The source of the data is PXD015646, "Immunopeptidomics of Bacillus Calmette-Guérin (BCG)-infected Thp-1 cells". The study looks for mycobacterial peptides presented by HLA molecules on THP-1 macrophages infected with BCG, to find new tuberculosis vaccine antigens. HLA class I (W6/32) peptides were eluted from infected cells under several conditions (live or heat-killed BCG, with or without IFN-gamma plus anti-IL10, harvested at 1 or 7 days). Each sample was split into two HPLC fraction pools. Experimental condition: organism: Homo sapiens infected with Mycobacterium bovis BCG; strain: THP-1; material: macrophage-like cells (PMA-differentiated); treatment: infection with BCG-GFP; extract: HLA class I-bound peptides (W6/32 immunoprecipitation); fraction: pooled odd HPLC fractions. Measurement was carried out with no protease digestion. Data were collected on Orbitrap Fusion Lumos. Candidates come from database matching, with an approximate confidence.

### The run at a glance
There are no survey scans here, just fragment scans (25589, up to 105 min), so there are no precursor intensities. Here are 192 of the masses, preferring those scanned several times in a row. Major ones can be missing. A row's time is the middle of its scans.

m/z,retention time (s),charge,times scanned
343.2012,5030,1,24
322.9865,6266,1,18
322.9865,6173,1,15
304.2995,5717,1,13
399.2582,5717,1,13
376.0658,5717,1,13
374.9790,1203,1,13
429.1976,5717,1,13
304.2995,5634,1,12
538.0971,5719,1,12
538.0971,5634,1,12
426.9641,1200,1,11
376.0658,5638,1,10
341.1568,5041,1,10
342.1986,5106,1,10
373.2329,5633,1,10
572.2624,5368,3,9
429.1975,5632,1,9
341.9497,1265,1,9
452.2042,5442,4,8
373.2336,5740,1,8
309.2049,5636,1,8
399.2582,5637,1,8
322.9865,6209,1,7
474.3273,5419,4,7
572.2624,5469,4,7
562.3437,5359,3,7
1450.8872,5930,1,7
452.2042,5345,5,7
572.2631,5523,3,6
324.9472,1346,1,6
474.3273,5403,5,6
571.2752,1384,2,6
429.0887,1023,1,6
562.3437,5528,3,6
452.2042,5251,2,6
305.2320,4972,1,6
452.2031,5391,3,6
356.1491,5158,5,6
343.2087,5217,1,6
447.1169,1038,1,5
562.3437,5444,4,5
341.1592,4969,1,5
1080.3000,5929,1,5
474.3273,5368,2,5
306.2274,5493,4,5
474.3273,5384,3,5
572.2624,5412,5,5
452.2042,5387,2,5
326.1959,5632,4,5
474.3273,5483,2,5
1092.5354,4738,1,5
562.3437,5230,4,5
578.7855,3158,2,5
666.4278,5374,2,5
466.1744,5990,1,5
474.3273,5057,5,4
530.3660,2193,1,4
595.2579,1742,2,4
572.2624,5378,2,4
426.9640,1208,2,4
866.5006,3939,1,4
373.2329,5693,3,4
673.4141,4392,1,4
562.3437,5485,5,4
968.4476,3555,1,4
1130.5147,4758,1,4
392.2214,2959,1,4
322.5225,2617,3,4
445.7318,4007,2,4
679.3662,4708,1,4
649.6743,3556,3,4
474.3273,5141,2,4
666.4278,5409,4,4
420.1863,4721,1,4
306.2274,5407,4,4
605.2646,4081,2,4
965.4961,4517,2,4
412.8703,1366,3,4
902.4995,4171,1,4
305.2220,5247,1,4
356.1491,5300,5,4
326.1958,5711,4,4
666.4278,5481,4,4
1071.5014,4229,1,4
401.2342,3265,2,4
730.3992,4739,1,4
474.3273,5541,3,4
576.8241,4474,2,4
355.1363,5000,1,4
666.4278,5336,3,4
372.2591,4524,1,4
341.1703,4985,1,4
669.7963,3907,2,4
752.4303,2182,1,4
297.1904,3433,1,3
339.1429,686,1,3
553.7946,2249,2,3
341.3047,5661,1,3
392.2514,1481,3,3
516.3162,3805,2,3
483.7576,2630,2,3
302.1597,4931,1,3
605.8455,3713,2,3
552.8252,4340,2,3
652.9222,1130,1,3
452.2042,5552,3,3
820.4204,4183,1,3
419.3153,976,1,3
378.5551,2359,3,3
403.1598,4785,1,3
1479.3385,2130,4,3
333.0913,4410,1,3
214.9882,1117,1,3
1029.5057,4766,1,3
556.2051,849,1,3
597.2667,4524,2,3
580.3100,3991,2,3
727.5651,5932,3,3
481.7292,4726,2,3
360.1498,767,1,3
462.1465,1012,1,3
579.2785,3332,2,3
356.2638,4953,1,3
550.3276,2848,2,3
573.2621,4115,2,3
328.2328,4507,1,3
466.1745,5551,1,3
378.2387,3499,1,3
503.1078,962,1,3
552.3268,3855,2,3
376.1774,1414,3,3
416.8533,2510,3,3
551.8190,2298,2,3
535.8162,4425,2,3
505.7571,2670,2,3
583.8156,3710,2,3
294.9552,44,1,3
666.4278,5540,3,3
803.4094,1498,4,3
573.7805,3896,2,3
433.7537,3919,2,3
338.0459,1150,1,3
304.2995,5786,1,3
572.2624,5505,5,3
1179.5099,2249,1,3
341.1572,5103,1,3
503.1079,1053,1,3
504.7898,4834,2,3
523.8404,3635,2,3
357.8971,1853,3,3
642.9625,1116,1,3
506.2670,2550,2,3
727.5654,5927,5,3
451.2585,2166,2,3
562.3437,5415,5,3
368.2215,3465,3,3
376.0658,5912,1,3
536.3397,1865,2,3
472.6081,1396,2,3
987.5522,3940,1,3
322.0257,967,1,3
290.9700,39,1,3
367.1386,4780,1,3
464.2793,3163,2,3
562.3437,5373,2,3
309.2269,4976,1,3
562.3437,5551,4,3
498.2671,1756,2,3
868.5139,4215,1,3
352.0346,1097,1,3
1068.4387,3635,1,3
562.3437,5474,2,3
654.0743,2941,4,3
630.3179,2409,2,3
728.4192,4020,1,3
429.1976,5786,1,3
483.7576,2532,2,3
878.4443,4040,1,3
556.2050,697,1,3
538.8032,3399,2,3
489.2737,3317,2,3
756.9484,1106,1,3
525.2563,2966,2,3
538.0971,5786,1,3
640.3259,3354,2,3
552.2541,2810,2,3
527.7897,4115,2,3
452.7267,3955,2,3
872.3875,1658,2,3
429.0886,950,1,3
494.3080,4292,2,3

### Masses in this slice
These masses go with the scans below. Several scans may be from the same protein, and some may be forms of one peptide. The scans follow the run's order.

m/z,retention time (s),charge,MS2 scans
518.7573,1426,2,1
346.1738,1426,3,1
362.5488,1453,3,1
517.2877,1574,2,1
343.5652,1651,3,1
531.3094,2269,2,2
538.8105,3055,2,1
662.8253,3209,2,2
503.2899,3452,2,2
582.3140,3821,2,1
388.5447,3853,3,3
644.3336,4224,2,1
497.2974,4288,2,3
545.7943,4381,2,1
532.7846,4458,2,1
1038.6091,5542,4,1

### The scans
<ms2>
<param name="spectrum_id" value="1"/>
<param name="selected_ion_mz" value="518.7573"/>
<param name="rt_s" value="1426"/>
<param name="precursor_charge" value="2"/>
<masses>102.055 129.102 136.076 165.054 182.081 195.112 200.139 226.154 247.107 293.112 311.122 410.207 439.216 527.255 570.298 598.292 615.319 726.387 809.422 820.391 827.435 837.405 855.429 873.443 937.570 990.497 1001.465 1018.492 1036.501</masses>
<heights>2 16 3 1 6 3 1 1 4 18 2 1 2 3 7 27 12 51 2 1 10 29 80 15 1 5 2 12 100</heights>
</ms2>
What each peak is:
mz,ion
1036.501,prec
855.429,b8
726.387,b7
598.292,b6
293.112,y2-H2O
827.435,a8
570.298,a6
182.081,y1
136.076,imm. Y
527.255,b5
439.216,y3
311.122,y2
102.055,imm. E
200.139,int AK
Peptide call: GPRESAKEY
Reliability: 99%
Competing matches: n/a
From: Prolyl 3-hydroxylase 1 (P3H1, Q32P28, Homo sapiens)

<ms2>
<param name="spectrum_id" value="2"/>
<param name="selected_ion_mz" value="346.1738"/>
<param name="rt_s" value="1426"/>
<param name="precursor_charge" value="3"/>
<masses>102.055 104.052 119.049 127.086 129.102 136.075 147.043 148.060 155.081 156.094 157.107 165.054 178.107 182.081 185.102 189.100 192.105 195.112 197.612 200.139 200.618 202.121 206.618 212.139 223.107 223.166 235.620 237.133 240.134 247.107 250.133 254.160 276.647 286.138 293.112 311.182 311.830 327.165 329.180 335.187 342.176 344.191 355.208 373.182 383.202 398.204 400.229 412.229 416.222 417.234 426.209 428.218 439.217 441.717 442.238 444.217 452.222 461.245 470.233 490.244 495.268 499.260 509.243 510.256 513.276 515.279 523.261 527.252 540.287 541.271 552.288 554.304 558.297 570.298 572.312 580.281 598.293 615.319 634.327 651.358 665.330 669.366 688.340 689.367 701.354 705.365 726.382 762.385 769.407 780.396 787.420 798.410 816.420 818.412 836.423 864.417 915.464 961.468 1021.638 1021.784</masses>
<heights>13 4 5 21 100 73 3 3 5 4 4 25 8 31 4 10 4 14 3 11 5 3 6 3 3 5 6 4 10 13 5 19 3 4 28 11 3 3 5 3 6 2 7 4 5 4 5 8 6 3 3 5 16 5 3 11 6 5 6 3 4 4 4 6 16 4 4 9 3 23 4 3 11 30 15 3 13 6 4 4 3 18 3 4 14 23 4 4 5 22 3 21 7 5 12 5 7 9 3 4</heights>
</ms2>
Same neutral mass as scan 1, in a different charge state and at about the same time. Shared peaks include scan 1's b5, b6, b7, y1 and y3.
What each peak is:
mz,ion
136.075,imm. Y
182.081,y1
570.298,a6
293.112,y2-H2O
541.271,int PRESA
127.086,a2
669.366,int PRESAK
439.217,y3
102.055,imm. E
598.293,b6
311.182,b3
444.217,int RESA
527.252,b5
961.468,y8-H2O
510.256,y4
470.233,int PRES
864.417,y7-H2O
441.717,y7^2
329.180,int AKE
428.218,b8^2
383.202,int PRE
155.081,b2
499.260,a5
726.382,b7
373.182,int RES
156.094,b3^2
509.243,b5-H2O
327.165,y8^3
580.281,b6-H2O
490.244,y8^2
Peptide call: GPRESAKEY
Reliability: 99%
Competing matches: n/a
From: Prolyl 3-hydroxylase 1 (P3H1, Q32P28, Homo sapiens)

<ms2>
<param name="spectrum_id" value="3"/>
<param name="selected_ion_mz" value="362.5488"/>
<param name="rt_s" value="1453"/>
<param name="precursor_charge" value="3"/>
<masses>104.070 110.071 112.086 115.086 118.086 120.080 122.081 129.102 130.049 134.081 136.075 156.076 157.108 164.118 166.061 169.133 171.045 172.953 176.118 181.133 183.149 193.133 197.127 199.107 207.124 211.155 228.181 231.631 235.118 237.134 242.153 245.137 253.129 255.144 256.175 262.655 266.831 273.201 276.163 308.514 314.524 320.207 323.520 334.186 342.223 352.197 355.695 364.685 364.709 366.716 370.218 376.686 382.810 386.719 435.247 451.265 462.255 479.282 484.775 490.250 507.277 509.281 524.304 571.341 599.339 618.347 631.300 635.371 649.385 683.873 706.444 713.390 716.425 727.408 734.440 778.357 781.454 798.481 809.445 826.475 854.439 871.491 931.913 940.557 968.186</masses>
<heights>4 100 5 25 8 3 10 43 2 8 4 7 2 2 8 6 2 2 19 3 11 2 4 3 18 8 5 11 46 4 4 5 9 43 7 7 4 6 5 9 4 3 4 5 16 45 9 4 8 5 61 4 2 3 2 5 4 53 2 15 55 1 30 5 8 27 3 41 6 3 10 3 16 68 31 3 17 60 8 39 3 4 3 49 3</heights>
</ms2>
What each peak is:
mz,ion
110.071,imm. H
370.218,b3
507.277,b4
479.282,a4
352.197,y3
255.144,y2
635.371,b5
734.440,b6
618.347,b5-NH3
716.425,y6
342.223,a3
490.250,b4-NH3
706.444,a6
118.086,y1
256.175,b2
451.265,y4
334.186,y3-H2O
245.137,b4-H2O^2
112.086,imm. R-NH3
228.181,a2
237.134,y2-H2O
120.080,b2-NH3^2
484.775,b8^2
Peptide call: RVNHKVPHV
Reliability: 99%
Competing matches: n/a
From: Signal transducing adapter molecule 2 (STAM2, O75886, Homo sapiens)

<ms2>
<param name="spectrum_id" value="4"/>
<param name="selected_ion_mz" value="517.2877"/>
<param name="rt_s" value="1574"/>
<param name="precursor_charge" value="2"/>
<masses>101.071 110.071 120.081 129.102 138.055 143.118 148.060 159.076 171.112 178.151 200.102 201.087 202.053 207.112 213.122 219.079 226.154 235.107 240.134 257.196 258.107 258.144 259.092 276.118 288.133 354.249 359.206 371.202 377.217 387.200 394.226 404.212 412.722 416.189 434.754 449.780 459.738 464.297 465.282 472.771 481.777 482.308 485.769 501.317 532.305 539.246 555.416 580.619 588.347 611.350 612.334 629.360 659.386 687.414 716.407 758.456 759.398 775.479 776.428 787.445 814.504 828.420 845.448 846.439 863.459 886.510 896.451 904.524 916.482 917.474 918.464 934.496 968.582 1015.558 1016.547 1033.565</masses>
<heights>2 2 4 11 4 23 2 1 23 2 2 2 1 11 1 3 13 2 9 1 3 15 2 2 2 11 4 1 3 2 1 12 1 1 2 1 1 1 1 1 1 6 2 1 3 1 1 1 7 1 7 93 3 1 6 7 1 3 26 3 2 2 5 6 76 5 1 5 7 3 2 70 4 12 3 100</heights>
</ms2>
What each peak is:
mz,ion
1033.565,prec
629.360,y5
863.459,y7
934.496,y8
776.428,y6
171.112,b2
143.118,a2
258.144,b3
226.154,int PK
404.212,y3
207.112,int SF-CO
354.249,int PKK
240.134,b3-H2O
916.482,y8-H2O
758.456,b7
612.334,y5-NH3
482.308,int PKKQ
846.439,y7-NH3
845.448,y7-H2O
886.510,b8
120.081,imm. F
532.305,y4
917.474,y8-NH3
258.107,y2-H2O
235.107,int SF
276.118,y2
434.754,b8-H2O^2
259.092,y2-NH3
148.060,y1
387.200,b4-H2O
101.071,imm. Q
501.317,int FPKK
159.076,int AS
257.196,int KK
759.398,y6-NH3
611.350,y5-H2O
Peptide call: VASFPKKQE
Reliability: 99%
Competing matches: n/a
From: Cytochrome c oxidase subunit 7A2, mitochondrial (COX7A2, P14406, Homo sapiens)

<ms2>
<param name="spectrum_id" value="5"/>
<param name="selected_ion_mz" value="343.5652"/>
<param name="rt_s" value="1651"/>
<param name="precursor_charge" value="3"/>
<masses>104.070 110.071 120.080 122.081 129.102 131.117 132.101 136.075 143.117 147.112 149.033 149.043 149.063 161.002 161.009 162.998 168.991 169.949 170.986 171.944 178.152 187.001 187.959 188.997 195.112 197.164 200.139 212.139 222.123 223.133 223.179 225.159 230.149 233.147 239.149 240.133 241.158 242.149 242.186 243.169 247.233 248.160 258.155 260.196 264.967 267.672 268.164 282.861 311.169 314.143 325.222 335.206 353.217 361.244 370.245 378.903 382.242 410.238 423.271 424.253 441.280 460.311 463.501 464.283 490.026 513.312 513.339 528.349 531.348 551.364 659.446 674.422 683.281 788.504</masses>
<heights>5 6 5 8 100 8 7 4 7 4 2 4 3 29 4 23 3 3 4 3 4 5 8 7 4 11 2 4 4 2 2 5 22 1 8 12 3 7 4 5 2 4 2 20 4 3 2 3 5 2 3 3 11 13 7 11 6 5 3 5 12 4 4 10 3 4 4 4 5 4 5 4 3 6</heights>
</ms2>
What each peak is:
mz,ion
260.196,y2
361.244,y3
353.217,b3-NH3
132.101,y1
370.245,b3
225.159,b2-NH3
531.348,y5
659.446,y6
243.169,y2-NH3
460.311,y4
513.339,y5-H2O
551.364,b5-H2O
242.186,b2
241.158,b4-NH3^2
Peptide call: KLQKAVTKL
Reliability: 99%
Competing matches: n/a
From: E3 ubiquitin-protein ligase TRIM38 (TRIM38, O00635, Homo sapiens)

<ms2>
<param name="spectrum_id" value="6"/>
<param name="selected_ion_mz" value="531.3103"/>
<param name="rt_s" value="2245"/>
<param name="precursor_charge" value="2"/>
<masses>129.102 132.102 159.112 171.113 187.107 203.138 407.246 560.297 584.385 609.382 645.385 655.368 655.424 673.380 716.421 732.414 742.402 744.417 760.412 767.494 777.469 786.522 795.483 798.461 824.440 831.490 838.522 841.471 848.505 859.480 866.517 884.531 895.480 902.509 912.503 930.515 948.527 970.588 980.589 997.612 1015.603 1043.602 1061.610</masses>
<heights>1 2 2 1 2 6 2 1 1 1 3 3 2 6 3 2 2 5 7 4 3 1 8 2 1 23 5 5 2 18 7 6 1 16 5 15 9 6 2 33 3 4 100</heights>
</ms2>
What each peak is:
mz,ion
1061.610,prec
831.490,a7
859.480,b7
930.515,b8
795.483,b7-CH4SO
866.517,b8-CH4SO
760.412,b6
673.380,b5
203.138,y2
912.503,b8-H2O
841.471,b7-H2O
655.368,b5-H2O
645.385,a5
742.402,b6-H2O
132.102,y1
732.414,a6
560.297,b4
609.382,b5-CH4SO
786.522,y7
Peptide call: M[Oxidation]QRKLSVAI
Reliability: 50%
Competing matches: M[Oxidation]QRKLSVAL, probability 50%
The sequence fits with Ile and with Leu.
From: Phospholipid-transporting ATPase ABCA1 (ABCA1, O95477, Homo sapiens) (or a close relative)

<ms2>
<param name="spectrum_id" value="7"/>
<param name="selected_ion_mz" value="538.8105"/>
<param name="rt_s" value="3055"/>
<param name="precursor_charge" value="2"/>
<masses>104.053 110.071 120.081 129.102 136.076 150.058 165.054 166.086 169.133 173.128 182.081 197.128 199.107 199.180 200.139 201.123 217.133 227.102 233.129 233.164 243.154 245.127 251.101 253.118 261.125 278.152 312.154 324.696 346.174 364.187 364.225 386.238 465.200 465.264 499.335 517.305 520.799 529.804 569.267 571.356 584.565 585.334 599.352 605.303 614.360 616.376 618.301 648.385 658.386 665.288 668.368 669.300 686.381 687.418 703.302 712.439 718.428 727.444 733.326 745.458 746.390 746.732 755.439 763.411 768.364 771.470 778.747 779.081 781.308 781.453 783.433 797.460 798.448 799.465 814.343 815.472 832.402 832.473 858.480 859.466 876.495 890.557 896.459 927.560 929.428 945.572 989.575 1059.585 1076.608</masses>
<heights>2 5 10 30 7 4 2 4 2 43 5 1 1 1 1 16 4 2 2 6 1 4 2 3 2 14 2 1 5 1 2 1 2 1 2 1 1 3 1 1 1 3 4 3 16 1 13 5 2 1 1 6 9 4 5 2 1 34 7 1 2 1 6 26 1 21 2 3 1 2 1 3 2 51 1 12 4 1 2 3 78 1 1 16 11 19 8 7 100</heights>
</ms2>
What each peak is:
mz,ion
1076.608,prec
876.495,y7
799.465,b7
173.128,a2
763.411,y6
771.470,a7
927.560,b8
201.123,b2
278.152,y2
686.381,b6
989.575,y8
648.385,y5
150.058,y1
859.466,y7-NH3
585.334,b5
529.804,prec-H2O^2
261.125,y2-NH3
104.053,imm. M
781.453,b7-H2O
746.390,y6-NH3
658.386,a6
499.335,int RTIK
858.480,y7-H2O
668.368,b6-H2O
324.696,y5^2
Peptide call: SLIDRTIKM
Reliability: 99%
Competing matches: n/a
From: Transmembrane protein 209 (TMEM209, Q96SK2, Homo sapiens)
Probable second peptide in the scan: FIQAVRQTL/2 at m/z 538.32, with y4 517.305, y5 616.376, y6 687.418, y7 815.472

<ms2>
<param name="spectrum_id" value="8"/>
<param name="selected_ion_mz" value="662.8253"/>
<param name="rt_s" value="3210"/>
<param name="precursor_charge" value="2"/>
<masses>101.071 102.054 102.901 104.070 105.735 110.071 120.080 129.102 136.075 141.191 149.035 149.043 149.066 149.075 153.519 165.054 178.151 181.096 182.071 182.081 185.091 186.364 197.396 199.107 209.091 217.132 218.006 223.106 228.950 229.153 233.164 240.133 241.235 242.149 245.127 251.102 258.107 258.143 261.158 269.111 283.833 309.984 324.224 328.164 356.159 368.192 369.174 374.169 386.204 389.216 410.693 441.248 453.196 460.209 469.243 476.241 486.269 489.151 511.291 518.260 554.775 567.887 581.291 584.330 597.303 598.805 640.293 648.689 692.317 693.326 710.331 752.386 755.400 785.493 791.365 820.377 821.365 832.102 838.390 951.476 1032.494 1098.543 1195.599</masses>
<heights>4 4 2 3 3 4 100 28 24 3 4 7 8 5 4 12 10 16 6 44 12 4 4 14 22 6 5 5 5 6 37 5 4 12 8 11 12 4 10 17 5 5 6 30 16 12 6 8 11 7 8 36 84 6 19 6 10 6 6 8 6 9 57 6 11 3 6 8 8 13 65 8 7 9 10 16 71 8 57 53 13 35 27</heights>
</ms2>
What each peak is:
mz,ion
120.080,imm. F
453.196,y4
821.365,y7-NH3
710.331,y6
581.291,y5
838.390,y7
951.476,y8
182.081,y1
233.164,int FL-CO
1098.543,y9
1195.599,y10
136.075,imm. Y
209.091,b2-H2O
469.243,b4-H2O
269.111,y2
356.159,b3-H2O
820.377,y7-H2O
199.107,a2
368.192,int QEK-H2O
258.107,int QE
185.091,int PS
242.149,int LQ
386.204,int QEK
597.303,b5-H2O
251.102,y2-H2O
261.158,int FL
486.269,int PFLQ
245.127,int PF
374.169,b3
410.693,y7-H2O^2
518.260,int FLQE
692.317,y6-H2O
389.216,int FLQ
476.241,y8^2
217.132,int PF-CO
240.133,int EK-H2O
101.071,imm. Q
258.143,int EK
102.054,a1
Peptide call: EPFLQEKPSSY
Reliability: 99%
Competing matches: n/a
From: Centrosomal protein of 104 kDa (CEP104, O60308, Homo sapiens)

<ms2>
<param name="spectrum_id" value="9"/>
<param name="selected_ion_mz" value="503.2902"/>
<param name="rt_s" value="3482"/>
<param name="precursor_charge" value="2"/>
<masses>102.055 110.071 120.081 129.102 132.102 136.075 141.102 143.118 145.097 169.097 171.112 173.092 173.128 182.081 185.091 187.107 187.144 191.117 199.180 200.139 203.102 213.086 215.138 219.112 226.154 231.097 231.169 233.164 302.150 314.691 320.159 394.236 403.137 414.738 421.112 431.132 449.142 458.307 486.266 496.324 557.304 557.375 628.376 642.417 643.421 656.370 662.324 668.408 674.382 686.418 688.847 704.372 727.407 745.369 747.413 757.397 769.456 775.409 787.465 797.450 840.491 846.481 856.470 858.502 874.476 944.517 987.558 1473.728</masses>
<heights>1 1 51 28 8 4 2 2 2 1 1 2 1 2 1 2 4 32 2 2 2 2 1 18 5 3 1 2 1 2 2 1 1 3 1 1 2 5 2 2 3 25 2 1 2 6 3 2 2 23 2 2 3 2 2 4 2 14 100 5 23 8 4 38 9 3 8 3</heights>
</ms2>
What each peak is:
mz,ion
787.465,y7
120.081,imm. F
858.502,y8
191.117,a2
557.375,y5
686.418,y6
840.491,y8-H2O
219.112,b2
775.409,b7
874.476,b8
132.102,y1
846.481,a8
458.307,y4
757.397,b7-H2O
856.470,b8-H2O
231.097,int TE
320.159,b3
747.413,a7
704.372,b6
668.408,y6-H2O
173.092,int AT
203.102,int TE-CO
143.118,int AV-CO
769.456,y7-H2O
213.086,int TE-H2O
486.266,int TEVR
145.097,int AT-CO
171.112,int AV
231.169,y2
102.055,imm. E
394.236,y7^2
302.150,b3-H2O
Peptide call: FATEVRAVI
Reliability: 99%
Competing matches: n/a
From: Signal transducing adapter molecule 2 (STAM2, O75886, Homo sapiens)

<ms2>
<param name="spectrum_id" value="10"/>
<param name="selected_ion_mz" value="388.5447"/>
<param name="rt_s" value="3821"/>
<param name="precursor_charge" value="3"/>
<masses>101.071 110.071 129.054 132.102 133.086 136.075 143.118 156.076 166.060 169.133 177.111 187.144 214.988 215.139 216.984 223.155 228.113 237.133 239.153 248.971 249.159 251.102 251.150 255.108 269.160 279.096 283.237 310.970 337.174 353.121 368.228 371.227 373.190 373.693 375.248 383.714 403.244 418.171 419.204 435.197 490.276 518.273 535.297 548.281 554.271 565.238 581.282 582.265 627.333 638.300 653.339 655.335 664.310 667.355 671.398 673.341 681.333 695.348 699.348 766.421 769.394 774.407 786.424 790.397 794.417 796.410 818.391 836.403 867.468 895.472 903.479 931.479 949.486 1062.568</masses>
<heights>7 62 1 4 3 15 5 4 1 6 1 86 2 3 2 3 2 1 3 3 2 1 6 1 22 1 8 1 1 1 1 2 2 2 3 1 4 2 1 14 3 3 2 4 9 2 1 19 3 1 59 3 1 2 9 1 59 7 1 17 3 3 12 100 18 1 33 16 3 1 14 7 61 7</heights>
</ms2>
What each peak is:
mz,ion
187.144,a2
110.071,imm. H
949.486,y7
269.160,y2
582.265,int YDRF
136.075,imm. Y
435.197,int YDR
786.424,y6
671.398,y5
1062.568,y8
931.479,y7-H2O
251.150,y2-H2O
548.281,int IYDR
132.102,y1
403.244,int RFV
867.468,a7
769.394,y6-NH3
215.139,b2
518.273,int DRFV
419.204,int DRF
895.472,b7
368.228,y3
Peptide call: TIYDRFVHL
Reliability: 99%
Competing matches: n/a
From: Zinc finger protein 638 (ZNF638, Q14966, Homo sapiens)

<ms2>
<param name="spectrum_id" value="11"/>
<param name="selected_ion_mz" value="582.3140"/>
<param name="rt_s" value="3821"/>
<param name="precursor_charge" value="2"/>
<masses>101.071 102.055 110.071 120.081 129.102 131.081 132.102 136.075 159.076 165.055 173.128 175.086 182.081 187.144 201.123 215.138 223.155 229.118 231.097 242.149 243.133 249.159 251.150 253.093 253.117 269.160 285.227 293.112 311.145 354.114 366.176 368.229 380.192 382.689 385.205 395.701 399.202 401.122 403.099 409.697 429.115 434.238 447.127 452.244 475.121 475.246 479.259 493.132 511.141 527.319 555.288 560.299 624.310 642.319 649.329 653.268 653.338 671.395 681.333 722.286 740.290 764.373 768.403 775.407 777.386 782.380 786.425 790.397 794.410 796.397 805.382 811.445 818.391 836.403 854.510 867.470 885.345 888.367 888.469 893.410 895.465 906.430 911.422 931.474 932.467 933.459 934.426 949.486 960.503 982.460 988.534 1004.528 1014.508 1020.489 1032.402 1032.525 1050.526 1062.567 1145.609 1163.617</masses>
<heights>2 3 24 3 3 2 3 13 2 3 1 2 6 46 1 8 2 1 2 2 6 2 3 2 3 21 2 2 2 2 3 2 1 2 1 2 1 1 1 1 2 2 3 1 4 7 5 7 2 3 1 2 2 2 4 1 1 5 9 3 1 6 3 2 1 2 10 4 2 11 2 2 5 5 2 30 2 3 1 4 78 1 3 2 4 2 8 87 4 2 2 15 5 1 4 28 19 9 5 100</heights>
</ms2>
Same neutral mass as scan 10, at another charge and at about the same time. The peaks in common include scan 10's b7, y1, y2, y3, y5, y6, y7 and y8.
What each peak is:
mz,ion
1163.617,prec
949.486,y7
895.465,b7
187.144,a2
867.470,a7
1032.525,b8
110.071,imm. H
269.160,y2
1004.528,a8
136.075,imm. Y
796.397,b6
786.425,y6
1062.567,y8
215.138,b2
475.246,y7^2
1014.508,b8-H2O
671.395,y5
932.467,y7-NH3
649.329,b5
251.150,y2-H2O
132.102,y1
120.081,imm. F
768.403,a6
368.229,y3
931.474,y7-H2O
385.205,y6-NH3^2
Peptide call: TIYDRFVHL
Reliability: 99%
Competing matches: n/a
From: Zinc finger protein 638 (ZNF638, Q14966, Homo sapiens)

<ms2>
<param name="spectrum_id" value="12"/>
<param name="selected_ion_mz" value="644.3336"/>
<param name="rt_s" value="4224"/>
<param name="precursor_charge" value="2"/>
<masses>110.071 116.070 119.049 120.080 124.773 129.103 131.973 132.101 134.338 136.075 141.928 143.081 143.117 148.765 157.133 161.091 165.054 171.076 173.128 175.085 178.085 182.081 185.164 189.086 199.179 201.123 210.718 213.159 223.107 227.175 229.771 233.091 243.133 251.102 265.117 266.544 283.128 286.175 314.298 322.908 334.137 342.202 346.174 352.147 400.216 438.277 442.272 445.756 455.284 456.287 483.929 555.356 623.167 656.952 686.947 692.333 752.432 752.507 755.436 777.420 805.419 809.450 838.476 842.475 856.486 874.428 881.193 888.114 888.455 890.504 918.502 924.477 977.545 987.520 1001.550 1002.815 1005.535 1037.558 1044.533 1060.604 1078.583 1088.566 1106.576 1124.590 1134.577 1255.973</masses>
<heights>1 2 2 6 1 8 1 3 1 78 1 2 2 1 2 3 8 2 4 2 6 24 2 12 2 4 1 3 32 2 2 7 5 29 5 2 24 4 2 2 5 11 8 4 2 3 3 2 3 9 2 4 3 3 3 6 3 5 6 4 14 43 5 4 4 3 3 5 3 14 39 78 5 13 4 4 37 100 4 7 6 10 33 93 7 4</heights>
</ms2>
What each peak is:
mz,ion
1037.558,y9
1124.590,y10
924.477,y8
136.075,imm. Y
809.450,y7
918.502,b8
1005.535,b9
1106.576,b10
223.107,a2
251.102,b2
182.081,y1
283.128,y2
890.504,a8
805.419,b7
987.520,b9-H2O
189.086,int ST
1088.566,b10-H2O
346.174,b3-H2O
233.091,b2-H2O
692.333,b6
1078.583,a10
977.545,a9
265.117,y2-H2O
173.128,int SL-CO
352.147,y3-H2O
777.420,a7
201.123,int SL
752.432,y6
161.091,int ST-CO
199.179,int LL-CO
227.175,int LL
171.076,int ST-H2O
Peptide call: YSLDGRLLSTY
Reliability: 99%
Competing matches: n/a
From: WD repeat-containing protein WRAP73 (WRAP73, Q9P2S5, Homo sapiens)

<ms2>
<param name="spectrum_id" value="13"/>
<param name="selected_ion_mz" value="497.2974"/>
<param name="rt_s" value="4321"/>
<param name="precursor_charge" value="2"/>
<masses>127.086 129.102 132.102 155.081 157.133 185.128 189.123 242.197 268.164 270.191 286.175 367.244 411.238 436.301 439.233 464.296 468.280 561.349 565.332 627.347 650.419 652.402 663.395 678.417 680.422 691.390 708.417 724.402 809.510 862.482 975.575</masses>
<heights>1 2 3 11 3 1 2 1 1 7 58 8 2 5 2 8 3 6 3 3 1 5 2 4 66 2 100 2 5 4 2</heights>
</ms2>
What each peak is:
mz,ion
708.417,b6
680.422,a6
286.175,y3
155.081,int PG
464.296,b4
367.244,b3
270.191,b2
561.349,b5
436.301,a4
627.347,y6
132.102,y1
724.402,y7
439.233,int PPPF
691.390,b6-NH3
189.123,y2
242.197,a2
268.164,y3-H2O
127.086,int PG-CO
Peptide call: RLPPPFPGL
Reliability: 99%
Competing matches: n/a
From: Sorting nexin-1 (SNX1, Q13596, Homo sapiens)

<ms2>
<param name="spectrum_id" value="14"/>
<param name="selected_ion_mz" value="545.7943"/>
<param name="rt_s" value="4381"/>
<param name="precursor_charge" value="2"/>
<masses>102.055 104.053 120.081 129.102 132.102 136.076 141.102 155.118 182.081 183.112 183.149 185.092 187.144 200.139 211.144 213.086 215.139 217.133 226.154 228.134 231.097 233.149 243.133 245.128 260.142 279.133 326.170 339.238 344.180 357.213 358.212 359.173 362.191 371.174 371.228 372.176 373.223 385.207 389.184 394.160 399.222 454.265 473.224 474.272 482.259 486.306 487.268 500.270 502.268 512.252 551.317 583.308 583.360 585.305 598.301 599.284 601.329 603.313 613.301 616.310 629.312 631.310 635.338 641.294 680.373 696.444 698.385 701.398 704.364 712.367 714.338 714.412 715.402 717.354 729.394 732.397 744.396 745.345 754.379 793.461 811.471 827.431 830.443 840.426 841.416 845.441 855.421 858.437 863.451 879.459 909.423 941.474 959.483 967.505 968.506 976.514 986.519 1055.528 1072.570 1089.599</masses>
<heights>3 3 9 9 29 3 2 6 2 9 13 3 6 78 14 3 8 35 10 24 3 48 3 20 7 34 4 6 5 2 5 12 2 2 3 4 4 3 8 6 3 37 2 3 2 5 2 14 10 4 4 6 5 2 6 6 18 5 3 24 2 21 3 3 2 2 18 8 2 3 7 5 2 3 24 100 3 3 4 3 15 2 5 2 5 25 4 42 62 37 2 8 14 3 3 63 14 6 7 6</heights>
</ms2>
What each peak is:
mz,ion
200.139,a2
863.451,y7
233.149,y2
858.437,b7
132.102,y1
845.441,y7-H2O
616.310,b5
228.134,b2
729.394,b6
959.483,b8
500.270,int KEIE
359.173,b3
502.268,int LMKE
941.474,b8-H2O
215.139,y2-H2O
701.398,a6
389.184,int MKE
598.301,b5-H2O
599.284,b5-NH3
841.416,b7-NH3
344.180,y3-H2O
830.443,a7
373.223,int LMK
372.176,int EIE
104.053,imm. M
102.055,imm. E
712.367,b6-NH3
371.228,int KEI
487.268,b4
840.426,b7-H2O
362.191,y3
473.224,int EIET
371.174,int MKE-H2O
Peptide call: NLMKEIETL
Reliability: 99%
Competing matches: n/a
From: Prolyl 3-hydroxylase 1 (P3H1, Q32P28, Homo sapiens)

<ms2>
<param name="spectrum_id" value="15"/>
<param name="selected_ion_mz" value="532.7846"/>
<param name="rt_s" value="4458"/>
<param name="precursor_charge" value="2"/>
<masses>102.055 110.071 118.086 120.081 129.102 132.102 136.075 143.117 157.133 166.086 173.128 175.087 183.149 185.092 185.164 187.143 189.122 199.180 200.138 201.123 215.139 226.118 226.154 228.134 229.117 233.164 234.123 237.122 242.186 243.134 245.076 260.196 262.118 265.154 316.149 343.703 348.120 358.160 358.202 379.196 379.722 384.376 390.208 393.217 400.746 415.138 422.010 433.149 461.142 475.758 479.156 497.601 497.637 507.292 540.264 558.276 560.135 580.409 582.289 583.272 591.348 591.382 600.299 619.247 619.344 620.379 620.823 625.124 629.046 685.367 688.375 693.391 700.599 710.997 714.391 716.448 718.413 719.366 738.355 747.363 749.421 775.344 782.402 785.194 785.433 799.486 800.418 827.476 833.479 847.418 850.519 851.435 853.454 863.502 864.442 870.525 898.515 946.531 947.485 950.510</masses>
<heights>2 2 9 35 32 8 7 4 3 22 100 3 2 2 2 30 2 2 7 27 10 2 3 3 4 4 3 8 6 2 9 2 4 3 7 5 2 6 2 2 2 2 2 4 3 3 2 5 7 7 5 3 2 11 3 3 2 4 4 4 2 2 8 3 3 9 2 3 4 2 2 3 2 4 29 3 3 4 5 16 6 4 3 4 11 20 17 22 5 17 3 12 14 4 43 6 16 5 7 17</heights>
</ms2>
What each peak is:
mz,ion
173.128,a2
864.442,y7
120.081,imm. F
201.123,b2
847.418,y7-NH3
800.418,b7
507.292,y4
620.379,y5
118.086,y1
316.149,b3
947.485,b8
358.160,int LDE
749.421,y6
782.402,b7-H2O
265.154,y2
558.276,b5
540.264,b5-H2O
379.196,y3
102.055,imm. E
Peptide call: SLDELKNFV
Reliability: 99%
Competing matches: n/a
From: Midasin (MDN1, Q9NU22, Homo sapiens)

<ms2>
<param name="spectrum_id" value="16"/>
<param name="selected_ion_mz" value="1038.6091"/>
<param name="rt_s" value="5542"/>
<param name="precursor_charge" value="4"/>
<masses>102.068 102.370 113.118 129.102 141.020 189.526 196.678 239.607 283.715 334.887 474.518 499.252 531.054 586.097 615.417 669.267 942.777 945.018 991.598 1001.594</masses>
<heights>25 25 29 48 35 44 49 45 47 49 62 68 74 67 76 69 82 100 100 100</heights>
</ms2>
What each peak is: -
Peptide call: none found

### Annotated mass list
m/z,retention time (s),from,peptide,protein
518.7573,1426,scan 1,GPRESAKEY,P3H1
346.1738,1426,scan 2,GPRESAKEY,P3H1
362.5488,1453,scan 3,RVNHKVPHV,STAM2
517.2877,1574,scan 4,VASFPKKQE,COX7A2
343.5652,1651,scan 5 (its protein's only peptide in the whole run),KLQKAVTKL,TRIM38 (rests on one peptide)
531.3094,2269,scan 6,M[Oxidation]QRKLSVAI (I or L uncertain),ABCA1 (or a close relative)
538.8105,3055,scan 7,SLIDRTIKM,TMEM209
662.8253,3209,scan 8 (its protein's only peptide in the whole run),EPFLQEKPSSY,CEP104 (rests on one peptide)
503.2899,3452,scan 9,FATEVRAVI,STAM2
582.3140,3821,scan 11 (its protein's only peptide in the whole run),TIYDRFVHL,ZNF638 (rests on one peptide)
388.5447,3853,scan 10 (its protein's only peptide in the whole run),TIYDRFVHL,ZNF638 (rests on one peptide)
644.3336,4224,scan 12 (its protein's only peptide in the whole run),YSLDGRLLSTY,WRAP73 (rests on one peptide)
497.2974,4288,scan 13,RLPPPFPGL,SNX1
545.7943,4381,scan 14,NLMKEIETL,P3H1
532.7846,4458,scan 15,SLDELKNFV,MDN1
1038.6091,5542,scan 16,no label,-

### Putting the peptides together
- Scans 1, 2 and 14: 2 peptides of Prolyl 3-hydroxylase 1 (P3H1, Q32P28, Homo sapiens). These scans cover residues 357-365 and 423-431 of its 736 residues.
- Scans 3 and 9: 2 peptides of Signal transducing adapter molecule 2 (STAM2, O75886, Homo sapiens). These scans cover residues 53-61 and 89-97 of its 525 residues.